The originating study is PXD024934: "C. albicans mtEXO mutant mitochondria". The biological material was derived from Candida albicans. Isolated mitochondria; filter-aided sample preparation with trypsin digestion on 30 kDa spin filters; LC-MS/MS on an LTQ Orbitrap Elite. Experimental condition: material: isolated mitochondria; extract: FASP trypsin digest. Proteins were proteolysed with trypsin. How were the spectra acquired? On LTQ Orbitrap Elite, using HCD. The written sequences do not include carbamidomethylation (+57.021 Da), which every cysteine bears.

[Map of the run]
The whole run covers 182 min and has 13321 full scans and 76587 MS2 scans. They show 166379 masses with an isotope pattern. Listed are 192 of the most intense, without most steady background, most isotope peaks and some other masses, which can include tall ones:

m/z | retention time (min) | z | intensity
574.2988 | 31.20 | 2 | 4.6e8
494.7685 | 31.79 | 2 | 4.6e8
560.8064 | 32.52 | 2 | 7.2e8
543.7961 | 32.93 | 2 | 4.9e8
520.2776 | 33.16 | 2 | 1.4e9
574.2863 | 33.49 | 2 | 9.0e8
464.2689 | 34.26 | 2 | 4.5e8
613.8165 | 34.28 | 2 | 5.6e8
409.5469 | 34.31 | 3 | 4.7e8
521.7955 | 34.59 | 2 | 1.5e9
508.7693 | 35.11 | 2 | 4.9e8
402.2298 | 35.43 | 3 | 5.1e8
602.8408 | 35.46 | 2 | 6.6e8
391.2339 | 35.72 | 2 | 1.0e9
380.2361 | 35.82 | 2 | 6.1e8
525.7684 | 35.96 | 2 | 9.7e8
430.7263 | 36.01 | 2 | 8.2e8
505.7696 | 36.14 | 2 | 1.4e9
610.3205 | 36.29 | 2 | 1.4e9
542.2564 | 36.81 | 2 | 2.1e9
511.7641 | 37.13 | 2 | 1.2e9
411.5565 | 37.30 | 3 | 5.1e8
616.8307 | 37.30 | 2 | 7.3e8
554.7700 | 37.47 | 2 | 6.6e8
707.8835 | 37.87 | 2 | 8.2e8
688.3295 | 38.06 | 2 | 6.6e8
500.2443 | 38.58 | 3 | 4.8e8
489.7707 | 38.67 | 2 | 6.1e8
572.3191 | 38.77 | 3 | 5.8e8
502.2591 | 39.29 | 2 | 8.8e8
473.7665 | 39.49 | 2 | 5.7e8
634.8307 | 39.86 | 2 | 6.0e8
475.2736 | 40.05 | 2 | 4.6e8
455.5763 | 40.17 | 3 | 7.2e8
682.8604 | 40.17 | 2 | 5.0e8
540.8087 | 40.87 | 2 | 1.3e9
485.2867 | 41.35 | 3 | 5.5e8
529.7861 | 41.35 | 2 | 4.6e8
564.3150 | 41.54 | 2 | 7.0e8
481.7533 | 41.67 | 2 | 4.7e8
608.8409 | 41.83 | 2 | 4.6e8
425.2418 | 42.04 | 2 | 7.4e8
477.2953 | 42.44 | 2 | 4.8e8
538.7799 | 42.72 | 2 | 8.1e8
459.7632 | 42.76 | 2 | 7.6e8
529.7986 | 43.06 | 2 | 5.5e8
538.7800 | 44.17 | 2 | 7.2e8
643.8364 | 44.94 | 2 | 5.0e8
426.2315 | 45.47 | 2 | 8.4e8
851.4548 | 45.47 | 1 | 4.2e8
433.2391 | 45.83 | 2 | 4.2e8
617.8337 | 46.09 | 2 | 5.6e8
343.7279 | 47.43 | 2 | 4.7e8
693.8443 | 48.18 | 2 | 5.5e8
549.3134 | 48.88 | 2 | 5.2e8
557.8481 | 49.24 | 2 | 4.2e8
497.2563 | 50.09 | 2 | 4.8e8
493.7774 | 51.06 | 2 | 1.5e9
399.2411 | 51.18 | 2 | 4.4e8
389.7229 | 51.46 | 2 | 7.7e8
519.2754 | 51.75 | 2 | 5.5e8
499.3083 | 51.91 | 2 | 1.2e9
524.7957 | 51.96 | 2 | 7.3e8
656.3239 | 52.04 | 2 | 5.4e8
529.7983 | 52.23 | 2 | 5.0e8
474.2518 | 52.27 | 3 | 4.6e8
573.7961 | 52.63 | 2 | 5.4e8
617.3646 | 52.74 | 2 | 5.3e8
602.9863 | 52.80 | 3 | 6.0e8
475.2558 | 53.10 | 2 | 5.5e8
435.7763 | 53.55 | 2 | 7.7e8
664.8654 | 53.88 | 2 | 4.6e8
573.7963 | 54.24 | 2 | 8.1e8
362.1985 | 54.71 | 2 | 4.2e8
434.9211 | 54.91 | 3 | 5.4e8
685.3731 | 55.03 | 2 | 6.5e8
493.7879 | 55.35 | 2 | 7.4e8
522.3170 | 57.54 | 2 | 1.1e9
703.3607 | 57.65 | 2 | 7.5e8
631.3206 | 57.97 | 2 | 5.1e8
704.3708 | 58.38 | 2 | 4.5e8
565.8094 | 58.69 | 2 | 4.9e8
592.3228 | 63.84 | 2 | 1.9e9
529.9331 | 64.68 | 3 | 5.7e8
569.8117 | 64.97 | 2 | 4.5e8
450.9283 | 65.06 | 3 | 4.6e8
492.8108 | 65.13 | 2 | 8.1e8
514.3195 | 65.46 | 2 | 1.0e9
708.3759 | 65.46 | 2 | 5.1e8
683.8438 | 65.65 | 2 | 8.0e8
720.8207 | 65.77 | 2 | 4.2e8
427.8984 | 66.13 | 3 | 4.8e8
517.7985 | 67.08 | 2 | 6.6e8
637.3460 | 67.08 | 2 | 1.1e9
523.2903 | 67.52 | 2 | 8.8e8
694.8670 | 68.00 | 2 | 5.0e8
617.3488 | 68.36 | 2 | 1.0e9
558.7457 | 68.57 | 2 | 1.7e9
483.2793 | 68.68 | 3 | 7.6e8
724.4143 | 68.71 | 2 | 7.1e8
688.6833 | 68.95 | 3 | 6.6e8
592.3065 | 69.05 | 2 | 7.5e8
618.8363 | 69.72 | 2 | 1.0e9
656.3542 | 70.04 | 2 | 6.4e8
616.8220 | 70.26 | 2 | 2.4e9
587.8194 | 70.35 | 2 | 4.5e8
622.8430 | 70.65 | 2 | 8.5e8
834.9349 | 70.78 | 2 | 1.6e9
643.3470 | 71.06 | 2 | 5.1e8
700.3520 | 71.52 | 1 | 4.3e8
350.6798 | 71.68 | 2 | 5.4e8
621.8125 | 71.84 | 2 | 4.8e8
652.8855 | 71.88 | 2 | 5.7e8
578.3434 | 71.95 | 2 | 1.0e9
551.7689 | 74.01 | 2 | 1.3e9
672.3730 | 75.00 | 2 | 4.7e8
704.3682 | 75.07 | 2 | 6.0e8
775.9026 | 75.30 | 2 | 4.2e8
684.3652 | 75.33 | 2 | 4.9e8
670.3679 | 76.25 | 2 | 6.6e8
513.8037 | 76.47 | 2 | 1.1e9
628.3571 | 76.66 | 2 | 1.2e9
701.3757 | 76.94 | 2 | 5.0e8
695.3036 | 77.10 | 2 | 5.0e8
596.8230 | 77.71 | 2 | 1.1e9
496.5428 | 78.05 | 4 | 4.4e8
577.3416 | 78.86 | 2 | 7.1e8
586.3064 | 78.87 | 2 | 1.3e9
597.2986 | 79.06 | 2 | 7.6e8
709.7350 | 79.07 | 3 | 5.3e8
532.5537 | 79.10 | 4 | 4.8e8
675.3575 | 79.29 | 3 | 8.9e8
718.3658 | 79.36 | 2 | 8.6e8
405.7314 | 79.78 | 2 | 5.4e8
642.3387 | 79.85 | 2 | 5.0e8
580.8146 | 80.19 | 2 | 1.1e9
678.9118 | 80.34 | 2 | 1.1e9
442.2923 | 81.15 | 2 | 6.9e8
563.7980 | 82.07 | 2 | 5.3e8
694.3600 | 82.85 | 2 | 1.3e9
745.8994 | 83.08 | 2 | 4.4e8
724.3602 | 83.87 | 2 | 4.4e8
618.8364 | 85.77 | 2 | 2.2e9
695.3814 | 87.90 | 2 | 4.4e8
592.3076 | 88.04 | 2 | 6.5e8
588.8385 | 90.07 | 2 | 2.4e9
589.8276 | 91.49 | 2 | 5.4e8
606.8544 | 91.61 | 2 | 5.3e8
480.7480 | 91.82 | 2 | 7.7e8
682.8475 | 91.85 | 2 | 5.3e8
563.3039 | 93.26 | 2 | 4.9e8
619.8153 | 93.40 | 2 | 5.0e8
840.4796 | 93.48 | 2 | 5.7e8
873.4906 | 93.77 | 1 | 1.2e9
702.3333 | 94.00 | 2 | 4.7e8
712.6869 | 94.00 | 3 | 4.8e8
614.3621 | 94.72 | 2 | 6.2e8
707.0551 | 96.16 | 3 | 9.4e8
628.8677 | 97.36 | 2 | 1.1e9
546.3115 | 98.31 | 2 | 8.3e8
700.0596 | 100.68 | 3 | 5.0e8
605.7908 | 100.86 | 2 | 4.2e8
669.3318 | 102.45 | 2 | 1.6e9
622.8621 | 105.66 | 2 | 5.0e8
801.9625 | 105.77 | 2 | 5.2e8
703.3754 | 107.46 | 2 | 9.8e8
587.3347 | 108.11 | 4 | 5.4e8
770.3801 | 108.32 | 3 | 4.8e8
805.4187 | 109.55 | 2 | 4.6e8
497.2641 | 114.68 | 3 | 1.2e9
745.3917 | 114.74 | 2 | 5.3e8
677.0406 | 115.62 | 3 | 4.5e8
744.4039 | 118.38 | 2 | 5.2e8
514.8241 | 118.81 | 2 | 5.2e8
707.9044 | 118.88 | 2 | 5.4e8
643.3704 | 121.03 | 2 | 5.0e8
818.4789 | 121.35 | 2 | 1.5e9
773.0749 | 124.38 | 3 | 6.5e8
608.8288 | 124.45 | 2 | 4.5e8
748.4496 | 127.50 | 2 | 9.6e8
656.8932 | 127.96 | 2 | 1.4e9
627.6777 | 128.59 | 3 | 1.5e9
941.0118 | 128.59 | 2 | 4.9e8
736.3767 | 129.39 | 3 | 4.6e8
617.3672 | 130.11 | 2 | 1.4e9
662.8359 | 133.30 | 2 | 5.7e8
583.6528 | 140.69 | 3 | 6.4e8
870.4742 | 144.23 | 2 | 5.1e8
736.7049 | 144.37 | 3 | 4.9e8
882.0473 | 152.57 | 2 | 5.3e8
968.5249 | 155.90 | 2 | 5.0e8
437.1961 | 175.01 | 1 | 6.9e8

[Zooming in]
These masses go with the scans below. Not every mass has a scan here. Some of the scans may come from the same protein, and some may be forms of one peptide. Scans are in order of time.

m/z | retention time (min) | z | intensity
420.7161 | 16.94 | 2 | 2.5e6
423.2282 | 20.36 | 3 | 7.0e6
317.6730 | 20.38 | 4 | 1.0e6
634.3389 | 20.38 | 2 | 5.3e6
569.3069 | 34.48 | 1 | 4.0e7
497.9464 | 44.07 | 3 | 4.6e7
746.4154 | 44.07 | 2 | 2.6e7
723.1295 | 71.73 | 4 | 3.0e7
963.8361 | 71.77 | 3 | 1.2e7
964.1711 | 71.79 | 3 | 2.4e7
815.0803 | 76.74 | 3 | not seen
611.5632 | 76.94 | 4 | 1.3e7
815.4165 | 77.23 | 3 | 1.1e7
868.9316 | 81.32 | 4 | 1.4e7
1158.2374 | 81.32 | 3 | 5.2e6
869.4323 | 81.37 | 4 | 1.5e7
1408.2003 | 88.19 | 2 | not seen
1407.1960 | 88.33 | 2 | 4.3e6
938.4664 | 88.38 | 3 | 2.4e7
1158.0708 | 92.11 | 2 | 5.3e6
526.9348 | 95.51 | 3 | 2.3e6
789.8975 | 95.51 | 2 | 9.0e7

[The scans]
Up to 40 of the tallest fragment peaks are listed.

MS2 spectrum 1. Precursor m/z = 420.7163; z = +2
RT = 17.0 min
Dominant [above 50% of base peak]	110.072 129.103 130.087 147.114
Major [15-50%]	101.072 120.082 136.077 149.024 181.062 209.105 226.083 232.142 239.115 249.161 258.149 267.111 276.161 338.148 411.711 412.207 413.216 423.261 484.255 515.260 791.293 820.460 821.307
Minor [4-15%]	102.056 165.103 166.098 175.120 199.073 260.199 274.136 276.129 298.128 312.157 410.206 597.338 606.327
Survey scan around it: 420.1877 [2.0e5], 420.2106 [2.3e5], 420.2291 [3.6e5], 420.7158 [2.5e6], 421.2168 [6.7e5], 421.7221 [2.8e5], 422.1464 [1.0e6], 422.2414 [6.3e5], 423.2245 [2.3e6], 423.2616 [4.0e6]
Ions assigned:
- 101.072: a(1)
- 102.056: imm(E)
- 110.072: imm(H)
- 129.103: y(1)-H2O
- 130.087: y(1)-NH3
- 147.114: y(1)
- 209.105: AH internal
- 226.083: b(2)-H2O
- 239.115: HE-CO internal
- 258.149: y(2)-H2O
- 267.111: HE internal
- 274.136: b(5)-H2O²⁺
- 276.161: y(2)
- 338.148: AHE internal
- 410.206: b(4)-H2O
- 411.711: precursor-H2O²⁺
- 412.207: precursor-NH3²⁺
- 413.216: y(3)
- 484.255: y(4)
- 597.338: y(5)
Proposed sequence: QDIAHEK - very strong
Source protein: Uncharacterized protein (CAALFM_C600930CA, Q59WV8)

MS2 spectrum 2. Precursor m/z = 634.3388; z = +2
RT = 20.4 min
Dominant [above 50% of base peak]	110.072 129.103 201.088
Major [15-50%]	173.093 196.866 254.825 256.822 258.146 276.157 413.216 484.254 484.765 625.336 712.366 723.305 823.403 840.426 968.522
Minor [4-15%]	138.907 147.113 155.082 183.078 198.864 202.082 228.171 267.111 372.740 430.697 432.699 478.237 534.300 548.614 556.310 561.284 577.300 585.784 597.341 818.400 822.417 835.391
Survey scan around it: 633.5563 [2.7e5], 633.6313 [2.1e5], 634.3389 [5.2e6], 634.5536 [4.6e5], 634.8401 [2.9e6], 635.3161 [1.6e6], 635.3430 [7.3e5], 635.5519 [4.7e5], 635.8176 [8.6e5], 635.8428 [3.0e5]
Relative to scan 1, this peptide measures about 427.25 Da heavier. The peaks in common include that scan's y(1), y(2), y(3), y(4) and y(5).
Ions assigned:
- 110.072: imm(H)
- 129.103: y(1)-H2O
- 147.113: y(1)
- 173.093: a(2)
- 183.078: b(2)-H2O
- 201.088: b(2)
- 228.171: VK internal
- 258.146: y(2)-H2O
- 267.111: HE internal
- 276.157: y(2)
- 413.216: y(3)
- 484.254: y(4)
- 484.765: y(8)²⁺
- 534.300: y(9)²⁺
- 556.310: b(5)
- 561.284: b(10)²⁺
- 597.341: y(5)
- 625.336: precursor-H2O²⁺
- 712.366: y(6)
- 822.417: y(7)-H2O
- 823.403: y(7)-NH3
- 840.426: y(7)
- 968.522: y(8)
Proposed sequence: EAVKQDIAHEK - very strong
Source protein: Uncharacterized protein (CAALFM_C600930CA, Q59WV8)

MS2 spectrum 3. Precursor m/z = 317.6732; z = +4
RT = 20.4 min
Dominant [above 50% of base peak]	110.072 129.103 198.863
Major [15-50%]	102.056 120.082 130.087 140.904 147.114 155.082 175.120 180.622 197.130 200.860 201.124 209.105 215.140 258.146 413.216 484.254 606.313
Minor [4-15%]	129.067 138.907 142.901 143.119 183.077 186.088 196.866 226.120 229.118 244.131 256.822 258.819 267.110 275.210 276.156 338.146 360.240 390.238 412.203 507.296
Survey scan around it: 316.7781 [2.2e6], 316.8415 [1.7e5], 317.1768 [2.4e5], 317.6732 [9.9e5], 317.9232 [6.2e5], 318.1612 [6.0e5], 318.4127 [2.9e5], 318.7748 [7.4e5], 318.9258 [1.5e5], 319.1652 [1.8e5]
The same neutral mass as scan 2, at another charge and at about the same time. Shared peaks include scan 2's y(1), y(2), y(3) and y(4).
Ions assigned:
- 102.056: a(1)
- 110.072: imm(H)
- 129.103: y(1)-H2O
- 130.087: y(1)-NH3
- 147.114: y(1)
- 183.077: b(2)-H2O
- 258.146: y(2)-H2O
- 276.156: y(2)
- 338.146: AHE internal
- 412.203: y(7)-NH3²⁺
- 413.216: y(3)
- 484.254: y(4)
Proposed sequence: EAVKQDIAHEK - strong
Source protein: Uncharacterized protein (CAALFM_C600930CA, Q59WV8)

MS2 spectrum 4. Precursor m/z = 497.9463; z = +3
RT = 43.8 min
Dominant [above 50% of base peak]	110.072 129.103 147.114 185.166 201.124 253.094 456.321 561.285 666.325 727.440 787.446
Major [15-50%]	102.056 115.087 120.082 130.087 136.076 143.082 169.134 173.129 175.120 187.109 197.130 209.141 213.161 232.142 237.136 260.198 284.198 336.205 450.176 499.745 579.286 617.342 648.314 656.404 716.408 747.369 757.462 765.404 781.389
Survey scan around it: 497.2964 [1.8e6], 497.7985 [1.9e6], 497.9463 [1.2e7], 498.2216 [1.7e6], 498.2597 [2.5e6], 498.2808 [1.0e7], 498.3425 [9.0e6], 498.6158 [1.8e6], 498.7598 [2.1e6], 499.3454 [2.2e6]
Ions assigned:
- 102.056: imm(E)
- 110.072: imm(H)
- 115.087: AA-CO internal
- 129.103: y(1)-H2O
- 130.087: y(1)-NH3
- 143.082: AA internal
- 147.114: y(1)
- 169.134: PV-CO internal
- 185.166: VL-CO internal
- 187.109: SV internal
- 197.130: PV internal
- 209.141: VH-CO internal
- 213.161: VL internal
- 237.136: VH internal
- 260.198: y(2)
- 336.205: b(3)
- 456.321: y(4)
- 561.285: b(6)-H2O
- 579.286: b(6)
- 648.314: b(7)-H2O
- 656.404: y(6)
- 666.325: b(7)
- 727.440: y(7)
Proposed sequence: VVHGGESVAAEPVLK - very strong
Source protein: Uncharacterized protein (CAALFM_C600930CA, Q59WV8)

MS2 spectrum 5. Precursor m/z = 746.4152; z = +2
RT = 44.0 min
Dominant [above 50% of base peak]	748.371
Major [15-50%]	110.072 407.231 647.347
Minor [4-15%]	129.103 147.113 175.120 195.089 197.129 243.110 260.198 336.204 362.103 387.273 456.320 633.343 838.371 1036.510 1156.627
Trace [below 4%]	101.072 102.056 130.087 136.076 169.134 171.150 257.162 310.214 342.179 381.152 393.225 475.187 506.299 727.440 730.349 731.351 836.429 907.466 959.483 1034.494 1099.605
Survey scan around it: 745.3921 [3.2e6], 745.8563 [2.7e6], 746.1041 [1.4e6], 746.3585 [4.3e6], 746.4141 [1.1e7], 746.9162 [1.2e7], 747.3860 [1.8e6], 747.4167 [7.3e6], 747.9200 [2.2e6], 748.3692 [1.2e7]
Same neutral mass as scan 4, at another charge and at about the same time. Recurring here: that scan's b(3), y(1), y(2), y(4) and y(7).
Ions assigned:
- 102.056: imm(E)
- 110.072: imm(H)
- 129.103: y(1)-H2O
- 130.087: y(1)-NH3
- 147.113: y(1)
- 171.150: a(2)
- 260.198: y(2)
- 310.214: PVL internal
- 336.204: b(3)
- 381.152: HGGE internal
- 393.225: b(4)
- 456.320: y(4)
- 647.347: y(13)²⁺
- 727.440: y(7)
- 836.429: b(9)
- 907.466: b(10)
- 1036.510: b(11)
- 1099.605: y(11)
- 1156.627: y(12)
Proposed sequence: VVHGGESVAAEPVLK - very strong
Source protein: Uncharacterized protein (CAALFM_C600930CA, Q59WV8)

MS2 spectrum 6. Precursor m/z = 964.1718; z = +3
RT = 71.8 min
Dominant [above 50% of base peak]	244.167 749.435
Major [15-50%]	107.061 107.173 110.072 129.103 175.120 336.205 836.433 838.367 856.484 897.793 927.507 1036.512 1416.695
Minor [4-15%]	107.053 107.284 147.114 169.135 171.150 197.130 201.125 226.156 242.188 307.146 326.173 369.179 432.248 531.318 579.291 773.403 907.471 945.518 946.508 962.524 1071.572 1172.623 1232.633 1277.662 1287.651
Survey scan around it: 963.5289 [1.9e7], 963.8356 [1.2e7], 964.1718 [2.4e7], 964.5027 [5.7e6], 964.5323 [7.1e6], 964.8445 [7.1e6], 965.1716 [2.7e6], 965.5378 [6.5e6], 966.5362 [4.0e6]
Ions assigned:
- 110.072: imm(H)
- 129.103: y(1)-H2O
- 147.114: y(1)
- 169.135: PV-CO internal
- 171.150: a(2)
- 197.130: PV internal
- 226.156: y(2)-H2O
- 242.188: LK internal
- 244.167: y(2)
- 326.173: EPV internal
- 336.205: b(3)
- 369.179: AAEP internal
- 432.248: y(4)
- 531.318: y(5)
- 579.291: b(6)
- 836.433: b(9)
- 856.484: y(8)
- 897.793: y(27)³⁺
- 907.471: b(10)
- 1036.512: b(11)
- 1071.572: y(11)
- 1172.623: y(12)
- 1232.633: b(13)
- 1277.662: y(26)²⁺
- 1287.651: y(13)
- 1416.695: y(14)
Proposed sequence: VVHGGESVAAEPVLKEDTGSAPIDVSTPK picked at isotope +1 - very strong
Source protein: Uncharacterized protein (CAALFM_C600930CA, Q59WV8)

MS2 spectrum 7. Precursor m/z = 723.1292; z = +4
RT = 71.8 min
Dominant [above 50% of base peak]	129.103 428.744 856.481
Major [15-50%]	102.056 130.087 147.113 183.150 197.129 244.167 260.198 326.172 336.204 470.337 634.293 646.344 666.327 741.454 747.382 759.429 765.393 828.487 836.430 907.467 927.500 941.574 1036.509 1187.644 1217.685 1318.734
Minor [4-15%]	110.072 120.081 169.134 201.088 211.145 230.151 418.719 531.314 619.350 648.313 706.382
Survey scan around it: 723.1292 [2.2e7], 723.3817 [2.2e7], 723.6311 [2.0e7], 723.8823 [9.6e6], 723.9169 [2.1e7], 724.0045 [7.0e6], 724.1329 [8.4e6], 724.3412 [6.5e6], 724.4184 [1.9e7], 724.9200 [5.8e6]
Compared with scan 4, the neutral mass is about 1397.67 Da heavier. Recurring here: that scan's b(3), b(7) and y(1).
Ions assigned:
- 102.056: imm(E)
- 110.072: imm(H)
- 129.103: y(1)-H2O
- 130.087: y(1)-NH3
- 147.113: y(1)
- 169.134: PV-CO internal
- 183.150: PI-CO internal
- 197.129: PV internal
- 201.088: AE internal
- 211.145: PI internal
- 244.167: y(2)
- 326.172: EPV internal
- 336.204: b(3)
- 418.719: b(9)²⁺
- 428.744: y(8)²⁺
- 531.314: y(5)
- 646.344: y(6)
- 648.313: b(7)-H2O
- 666.327: b(7)
- 747.382: b(8)-H2O
- 759.429: y(7)
- 765.393: b(8)
- 836.430: b(9)
- 856.481: y(8)
- 907.467: b(10)
- 1036.509: b(11)
Proposed sequence: VVHGGESVAAEPVLKEDTGSAPIDVSTPK - strong
Source protein: Uncharacterized protein (CAALFM_C600930CA, Q59WV8)
Another precursor seems to contribute: KTFEISPSSPIIK (2+, m/z 723.92): b(2) 230.151, y(2) 260.198, y(4) 470.337, b(5) 619.350, b(6) 706.382, y(7) 741.454, y(8) 828.487, y(9) 941.574, y(11) 1217.685, y(12) 1318.734

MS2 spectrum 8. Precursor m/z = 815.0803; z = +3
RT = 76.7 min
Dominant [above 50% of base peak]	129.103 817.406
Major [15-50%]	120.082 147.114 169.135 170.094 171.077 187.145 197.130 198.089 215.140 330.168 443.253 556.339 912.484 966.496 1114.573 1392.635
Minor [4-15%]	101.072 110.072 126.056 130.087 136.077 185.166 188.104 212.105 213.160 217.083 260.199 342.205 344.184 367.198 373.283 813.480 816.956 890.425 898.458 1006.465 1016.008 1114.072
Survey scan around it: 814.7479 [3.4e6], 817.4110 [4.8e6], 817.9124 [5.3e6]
Ions assigned:
- 101.072: a(1)
- 110.072: imm(H)
- 129.103: y(1)-H2O
- 130.087: y(1)-NH3
- 136.077: imm(Y)
- 147.114: y(1)
- 188.104: a(2)
- 198.089: b(2)-H2O
- 556.339: y(5)-H2O
- 1016.008: y(17)²⁺
- 1114.072: y(19)²⁺
- 1114.573: y(19)²⁺ iso1
Proposed sequence: QSPVVEDIEHDNLTYQGEIKK picked at isotope +1 - weak
Source protein: Uncharacterized protein (CAALFM_C600930CA, Q59WV8), if the peptide is right

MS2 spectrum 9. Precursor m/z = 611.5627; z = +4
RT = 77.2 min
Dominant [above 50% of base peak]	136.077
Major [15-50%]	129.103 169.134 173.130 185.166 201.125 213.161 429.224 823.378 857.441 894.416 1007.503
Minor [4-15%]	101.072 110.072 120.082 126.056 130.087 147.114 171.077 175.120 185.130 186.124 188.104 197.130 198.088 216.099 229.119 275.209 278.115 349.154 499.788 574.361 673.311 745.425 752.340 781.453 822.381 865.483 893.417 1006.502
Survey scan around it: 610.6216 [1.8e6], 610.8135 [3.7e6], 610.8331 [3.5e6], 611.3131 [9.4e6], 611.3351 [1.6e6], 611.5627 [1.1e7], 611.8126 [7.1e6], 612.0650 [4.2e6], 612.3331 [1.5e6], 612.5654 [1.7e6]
Ions assigned:
- 101.072: a(1)
- 110.072: imm(H)
- 129.103: y(1)-H2O
- 130.087: y(1)-NH3
- 136.077: imm(Y)
- 147.114: y(1)
- 188.104: a(2)
- 198.088: b(2)-H2O
- 216.099: b(2)
- 275.209: y(2)
- 349.154: YQG internal
- 574.361: y(5)
- 673.311: b(12)-H2O²⁺
- 865.483: y(7)
- 1007.503: y(17)-NH3²⁺
Proposed sequence: QSPVVEDIEHDNLTYQGEIKK picked at isotope +1 - strong
Source protein: Uncharacterized protein (CAALFM_C600930CA, Q59WV8)

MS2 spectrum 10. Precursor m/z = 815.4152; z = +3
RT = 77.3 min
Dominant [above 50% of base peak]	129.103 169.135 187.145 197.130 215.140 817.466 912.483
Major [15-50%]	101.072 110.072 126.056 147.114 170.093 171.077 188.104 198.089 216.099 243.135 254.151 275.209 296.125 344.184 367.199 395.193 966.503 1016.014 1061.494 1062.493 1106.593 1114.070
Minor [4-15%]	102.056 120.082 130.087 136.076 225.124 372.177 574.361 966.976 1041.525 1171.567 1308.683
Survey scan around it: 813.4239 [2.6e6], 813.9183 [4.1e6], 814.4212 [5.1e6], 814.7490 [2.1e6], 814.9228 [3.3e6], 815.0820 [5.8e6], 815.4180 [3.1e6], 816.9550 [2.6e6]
Ions assigned:
- 101.072: a(1)
- 102.056: imm(E)
- 110.072: imm(H)
- 129.103: y(1)-H2O
- 130.087: y(1)-NH3
- 136.076: imm(Y)
- 147.114: y(1)
- 188.104: a(2)
- 198.089: b(2)-H2O
- 216.099: b(2)
- 275.209: y(2)
- 296.125: b(3)-NH3
- 395.193: b(4)-NH3
- 574.361: y(5)
- 1016.014: y(17)²⁺
- 1114.070: y(19)²⁺
- 1308.683: y(11)
Proposed sequence: QSPVVEDIEHDNLTYQGEIKK picked at isotope +2 - strong
Source protein: Uncharacterized protein (CAALFM_C600930CA, Q59WV8)

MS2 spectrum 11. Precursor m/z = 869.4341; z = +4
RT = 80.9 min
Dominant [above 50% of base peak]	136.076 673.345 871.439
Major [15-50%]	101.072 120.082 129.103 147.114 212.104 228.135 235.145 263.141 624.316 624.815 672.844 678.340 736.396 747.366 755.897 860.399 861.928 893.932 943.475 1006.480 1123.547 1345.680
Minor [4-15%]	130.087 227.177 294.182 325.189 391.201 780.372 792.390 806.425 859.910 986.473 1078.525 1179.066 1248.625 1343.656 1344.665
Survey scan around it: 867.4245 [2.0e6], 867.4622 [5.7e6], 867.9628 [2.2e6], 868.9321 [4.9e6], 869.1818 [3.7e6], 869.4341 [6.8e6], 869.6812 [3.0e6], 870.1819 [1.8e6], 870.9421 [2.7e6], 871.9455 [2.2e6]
Ions assigned:
- 101.072: imm(Q)
- 129.103: y(1)-H2O
- 130.087: y(1)-NH3
- 136.076: imm(Y)
- 147.114: y(1)
- 212.104: NP internal
- 228.135: VQ internal
- 235.145: a(2)
- 263.141: b(2)
- 325.189: INP internal
- 391.201: b(3)
- 678.340: b(6)
- 780.372: y(14)²⁺
- 792.390: b(7)
- 806.425: y(7)
- 871.439: b(8)-H2O
- 893.932: y(16)²⁺
- 943.475: y(8)
- 986.473: b(9)-NH3
- 1078.525: y(20)²⁺
- 1179.066: y(22)²⁺
- 1343.656: y(12)
- 1344.665: y(12) iso1
Proposed sequence: YVQSSINPNINSGNVVNLSEGEVDHKTESVDK picked at isotope +2 - strong
Source protein: Uncharacterized protein (CAALFM_C600930CA, Q59WV8)

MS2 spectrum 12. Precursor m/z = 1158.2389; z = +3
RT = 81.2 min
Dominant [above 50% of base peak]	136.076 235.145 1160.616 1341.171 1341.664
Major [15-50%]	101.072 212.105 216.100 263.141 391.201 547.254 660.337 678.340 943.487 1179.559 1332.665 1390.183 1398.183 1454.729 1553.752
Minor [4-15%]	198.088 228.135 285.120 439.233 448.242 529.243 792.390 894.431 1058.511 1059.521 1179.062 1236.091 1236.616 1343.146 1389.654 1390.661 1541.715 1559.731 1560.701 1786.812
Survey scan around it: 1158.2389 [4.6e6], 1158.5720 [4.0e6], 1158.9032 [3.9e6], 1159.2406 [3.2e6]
Ions assigned:
- 101.072: imm(Q)
- 136.076: imm(Y)
- 198.088: QS-H2O internal
- 212.105: NP internal
- 216.100: QS internal
- 228.135: VQ internal
- 235.145: a(2)
- 263.141: b(2)
- 391.201: b(3)
- 439.233: INPN internal
- 448.242: y(4)
- 547.254: b(5)-H2O
- 660.337: b(6)-H2O
- 678.340: b(6)
- 792.390: b(7)
- 943.487: y(8)
- 1058.511: y(9)
- 1059.521: y(9) iso1
- 1179.062: y(22)²⁺
- 1179.559: y(22)²⁺ iso1
- 1332.665: y(25)-NH3²⁺
- 1341.171: y(25)²⁺
- 1341.664: y(25)²⁺ iso1
- 1389.654: b(26)-NH3²⁺
- 1398.183: b(26)²⁺
- 1454.729: y(27)²⁺
- 1541.715: y(14)-H2O
- 1559.731: y(14)
- 1786.812: y(16)
Proposed sequence: YVQSSINPNINSGNVVNLSEGEVDHKTESVDK - strong
Source protein: Uncharacterized protein (CAALFM_C600930CA, Q59WV8)

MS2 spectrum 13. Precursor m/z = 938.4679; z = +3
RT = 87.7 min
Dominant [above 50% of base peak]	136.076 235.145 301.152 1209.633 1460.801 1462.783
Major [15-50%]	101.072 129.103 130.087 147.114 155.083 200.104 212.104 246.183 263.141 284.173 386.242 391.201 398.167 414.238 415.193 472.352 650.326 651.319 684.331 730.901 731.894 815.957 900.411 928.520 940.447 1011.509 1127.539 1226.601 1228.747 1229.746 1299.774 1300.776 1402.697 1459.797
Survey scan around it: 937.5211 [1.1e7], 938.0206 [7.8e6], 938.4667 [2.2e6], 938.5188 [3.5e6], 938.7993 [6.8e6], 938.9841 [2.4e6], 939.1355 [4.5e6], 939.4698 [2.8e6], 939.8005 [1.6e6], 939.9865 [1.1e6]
Compared with scan 12, this peptide measures about 659.31 Da lighter. Shared peaks include that scan's b(2) and b(3). Moved by the same mass, divided by the ion's charge: that scan's y(8) to 284.173 (y(2) here), y(14) to 900.411 (y(8) here), y(25)²⁺ to 1011.509 (y(19)²⁺ here).
Ions assigned:
- 101.072: imm(Q)
- 129.103: y(1)-H2O
- 130.087: y(1)-NH3
- 136.076: imm(Y)
- 147.114: y(1)
- 200.104: y(3)²⁺
- 235.145: a(2)
- 263.141: b(2)
- 284.173: y(2)
- 391.201: b(3)
- 684.331: y(6)
- 900.411: y(8)
- 1011.509: y(19)²⁺
- 1127.539: y(10)
- 1226.601: y(11)
Proposed sequence: YVQSSINPNINSGNVVNLSEGEVDHK - strong
Source protein: Uncharacterized protein (CAALFM_C600930CA, Q59WV8)
Another precursor seems to contribute: SGVGICATSVTRPDLLVK (2+, m/z 937.02): y(2) 246.183, b(4) 301.152, b(5) 414.238, y(4) 472.352, y(12) 1299.774, y(13) 1459.797

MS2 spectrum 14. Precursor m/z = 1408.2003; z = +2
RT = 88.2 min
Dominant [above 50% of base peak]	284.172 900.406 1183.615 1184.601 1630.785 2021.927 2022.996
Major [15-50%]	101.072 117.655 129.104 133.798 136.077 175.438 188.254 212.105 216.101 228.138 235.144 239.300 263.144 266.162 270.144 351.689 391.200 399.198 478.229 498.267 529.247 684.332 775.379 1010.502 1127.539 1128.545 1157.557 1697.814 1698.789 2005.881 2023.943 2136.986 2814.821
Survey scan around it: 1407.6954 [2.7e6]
Ions assigned:
- 101.072: imm(Q)
- 129.104: y(1)-H2O
- 136.077: imm(Y)
- 235.144: a(2)
- 263.144: b(2)
- 266.162: y(2)-H2O
- 284.172: y(2)
- 391.200: b(3)
- 399.198: y(3)
- 478.229: b(4)
- 498.267: y(4)
- 684.332: y(6)
- 900.406: y(8)
- 1127.539: y(10)
- 1128.545: y(10) iso1
- 1697.814: y(16)
Proposed sequence: YVQSSINPNINSGNVVNLSEGEVDHK picked at isotope +2 - moderate; or YVQSSINPN(+0.98)INSGNVVNLSEGEVDHK picked at isotope +1 - very weak; or YVQSSINPNINSGN(+0.98)VVNLSEGEVDHK picked at isotope +1 - very weak
Source protein: Uncharacterized protein (CAALFM_C600930CA, Q59WV8)

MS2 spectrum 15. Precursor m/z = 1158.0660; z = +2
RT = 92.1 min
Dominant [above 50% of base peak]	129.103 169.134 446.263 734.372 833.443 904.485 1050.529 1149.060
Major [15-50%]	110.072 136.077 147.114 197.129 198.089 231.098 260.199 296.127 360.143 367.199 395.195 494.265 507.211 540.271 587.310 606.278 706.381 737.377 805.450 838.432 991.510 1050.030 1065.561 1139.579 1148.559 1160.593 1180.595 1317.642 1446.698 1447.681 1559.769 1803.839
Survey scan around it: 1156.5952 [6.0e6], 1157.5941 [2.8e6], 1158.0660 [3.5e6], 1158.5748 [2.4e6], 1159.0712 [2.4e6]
Ions assigned:
- 110.072: imm(H)
- 129.103: y(1)-H2O
- 136.077: imm(Y)
- 147.114: y(1)
- 169.134: PV-CO internal
- 197.129: PV internal
- 198.089: b(2)-H2O
- 260.199: y(2)
- 296.127: b(3)-NH3
- 395.195: b(4)-NH3
- 446.263: y(4)
- 494.265: b(5)-NH3
- 540.271: PVVED internal
- 737.377: y(6)
- 838.432: y(7)
- 1050.030: y(18)²⁺
- 1050.529: y(18)²⁺ iso1
- 1065.561: y(9)
- 1148.559: precursor-H2O²⁺
- 1149.060: precursor-NH3²⁺
- 1180.595: y(10)
- 1317.642: y(11)
- 1446.698: y(12)
- 1559.769: y(13)
- 1803.839: y(15)
Proposed sequence: QSPVVEDIEHDNLTYQGEIK picked at isotope +1 - strong; or Q(+0.98)SPVVEDIEHDNLTYQGEIK - very weak
Source protein: Uncharacterized protein (CAALFM_C600930CA, Q59WV8)

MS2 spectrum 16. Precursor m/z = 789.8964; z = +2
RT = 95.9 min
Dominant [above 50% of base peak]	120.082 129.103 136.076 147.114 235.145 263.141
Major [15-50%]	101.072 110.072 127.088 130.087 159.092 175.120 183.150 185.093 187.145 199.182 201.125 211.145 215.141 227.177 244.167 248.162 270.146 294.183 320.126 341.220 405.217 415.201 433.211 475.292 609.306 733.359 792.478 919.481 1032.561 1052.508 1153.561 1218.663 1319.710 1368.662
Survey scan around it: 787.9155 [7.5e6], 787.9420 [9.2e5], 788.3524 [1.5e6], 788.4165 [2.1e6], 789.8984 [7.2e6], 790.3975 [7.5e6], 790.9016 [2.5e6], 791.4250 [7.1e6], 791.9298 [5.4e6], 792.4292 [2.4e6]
Ions assigned:
- 101.072: imm(Q)
- 120.082: imm(F)
- 129.103: y(1)-H2O
- 130.087: y(1)-NH3
- 147.114: y(1)
- 159.092: imm(W)
- 183.150: a(2)
- 211.145: b(2)
- 294.183: y(2)
- 405.217: y(3)-H2O
- 609.306: y(4)
- 733.359: y(12)²⁺
- 1052.508: y(8)
- 1153.561: y(9)
- 1368.662: y(11)
Proposed sequence: LPSQTSINEWEFK - very strong
Source protein: Uncharacterized protein (CAALFM_C600930CA, Q59WV8)

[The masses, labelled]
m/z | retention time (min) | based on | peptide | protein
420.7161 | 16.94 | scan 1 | QDIAHEK | Uncharacterized protein (Q59WV8)
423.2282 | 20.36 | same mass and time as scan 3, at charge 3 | EAVKQDIAHEK | Uncharacterized protein (Q59WV8)
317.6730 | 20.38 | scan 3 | EAVKQDIAHEK | Uncharacterized protein (Q59WV8)
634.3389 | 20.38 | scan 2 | EAVKQDIAHEK | Uncharacterized protein (Q59WV8)
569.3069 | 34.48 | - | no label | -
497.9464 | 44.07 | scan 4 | VVHGGESVAAEPVLK | Uncharacterized protein (Q59WV8)
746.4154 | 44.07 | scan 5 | VVHGGESVAAEPVLK | Uncharacterized protein (Q59WV8)
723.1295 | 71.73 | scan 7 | VVHGGESVAAEPVLKEDTGSAPIDVSTPK | Uncharacterized protein (Q59WV8)
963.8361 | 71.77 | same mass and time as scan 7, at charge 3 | VVHGGESVAAEPVLKEDTGSAPIDVSTPK | Uncharacterized protein (Q59WV8)
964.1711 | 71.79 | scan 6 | VVHGGESVAAEPVLKEDTGSAPIDVSTPK picked at isotope +1 | Uncharacterized protein (Q59WV8)
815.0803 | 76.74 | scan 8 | QSPVVEDIEHDNLTYQGEIKK picked at isotope +1 (uncertain) | Uncharacterized protein (Q59WV8), if the peptide is right
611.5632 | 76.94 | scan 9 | QSPVVEDIEHDNLTYQGEIKK picked at isotope +1 | Uncharacterized protein (Q59WV8)
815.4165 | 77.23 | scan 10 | QSPVVEDIEHDNLTYQGEIKK picked at isotope +2 | Uncharacterized protein (Q59WV8)
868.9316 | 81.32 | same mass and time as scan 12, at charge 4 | YVQSSINPNINSGNVVNLSEGEVDHKTESVDK | Uncharacterized protein (Q59WV8)
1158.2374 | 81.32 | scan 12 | YVQSSINPNINSGNVVNLSEGEVDHKTESVDK | Uncharacterized protein (Q59WV8)
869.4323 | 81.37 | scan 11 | YVQSSINPNINSGNVVNLSEGEVDHKTESVDK picked at isotope +2 | Uncharacterized protein (Q59WV8)
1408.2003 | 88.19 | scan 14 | YVQSSINPNINSGNVVNLSEGEVDHK picked at isotope +2 (uncertain) | Uncharacterized protein (Q59WV8)
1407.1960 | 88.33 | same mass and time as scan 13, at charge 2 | YVQSSINPNINSGNVVNLSEGEVDHK | Uncharacterized protein (Q59WV8)
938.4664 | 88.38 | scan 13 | YVQSSINPNINSGNVVNLSEGEVDHK | Uncharacterized protein (Q59WV8)
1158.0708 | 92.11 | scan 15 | QSPVVEDIEHDNLTYQGEIK picked at isotope +1 | Uncharacterized protein (Q59WV8)
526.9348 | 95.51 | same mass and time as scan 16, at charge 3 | LPSQTSINEWEFK | Uncharacterized protein (Q59WV8)
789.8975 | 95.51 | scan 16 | LPSQTSINEWEFK | Uncharacterized protein (Q59WV8)

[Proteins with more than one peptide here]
- Scans 1, 2, 3, 4, 5, 6, 7, 9, 10, 11, 12, 13, 14, 15 and 16: 9 peptides of Uncharacterized protein (CAALFM_C600930CA, Q59WV8). These scans cover residues 46-58, 76-86, 112-140 and 163-215 of its 244 residues. Scan 8 may belong here too.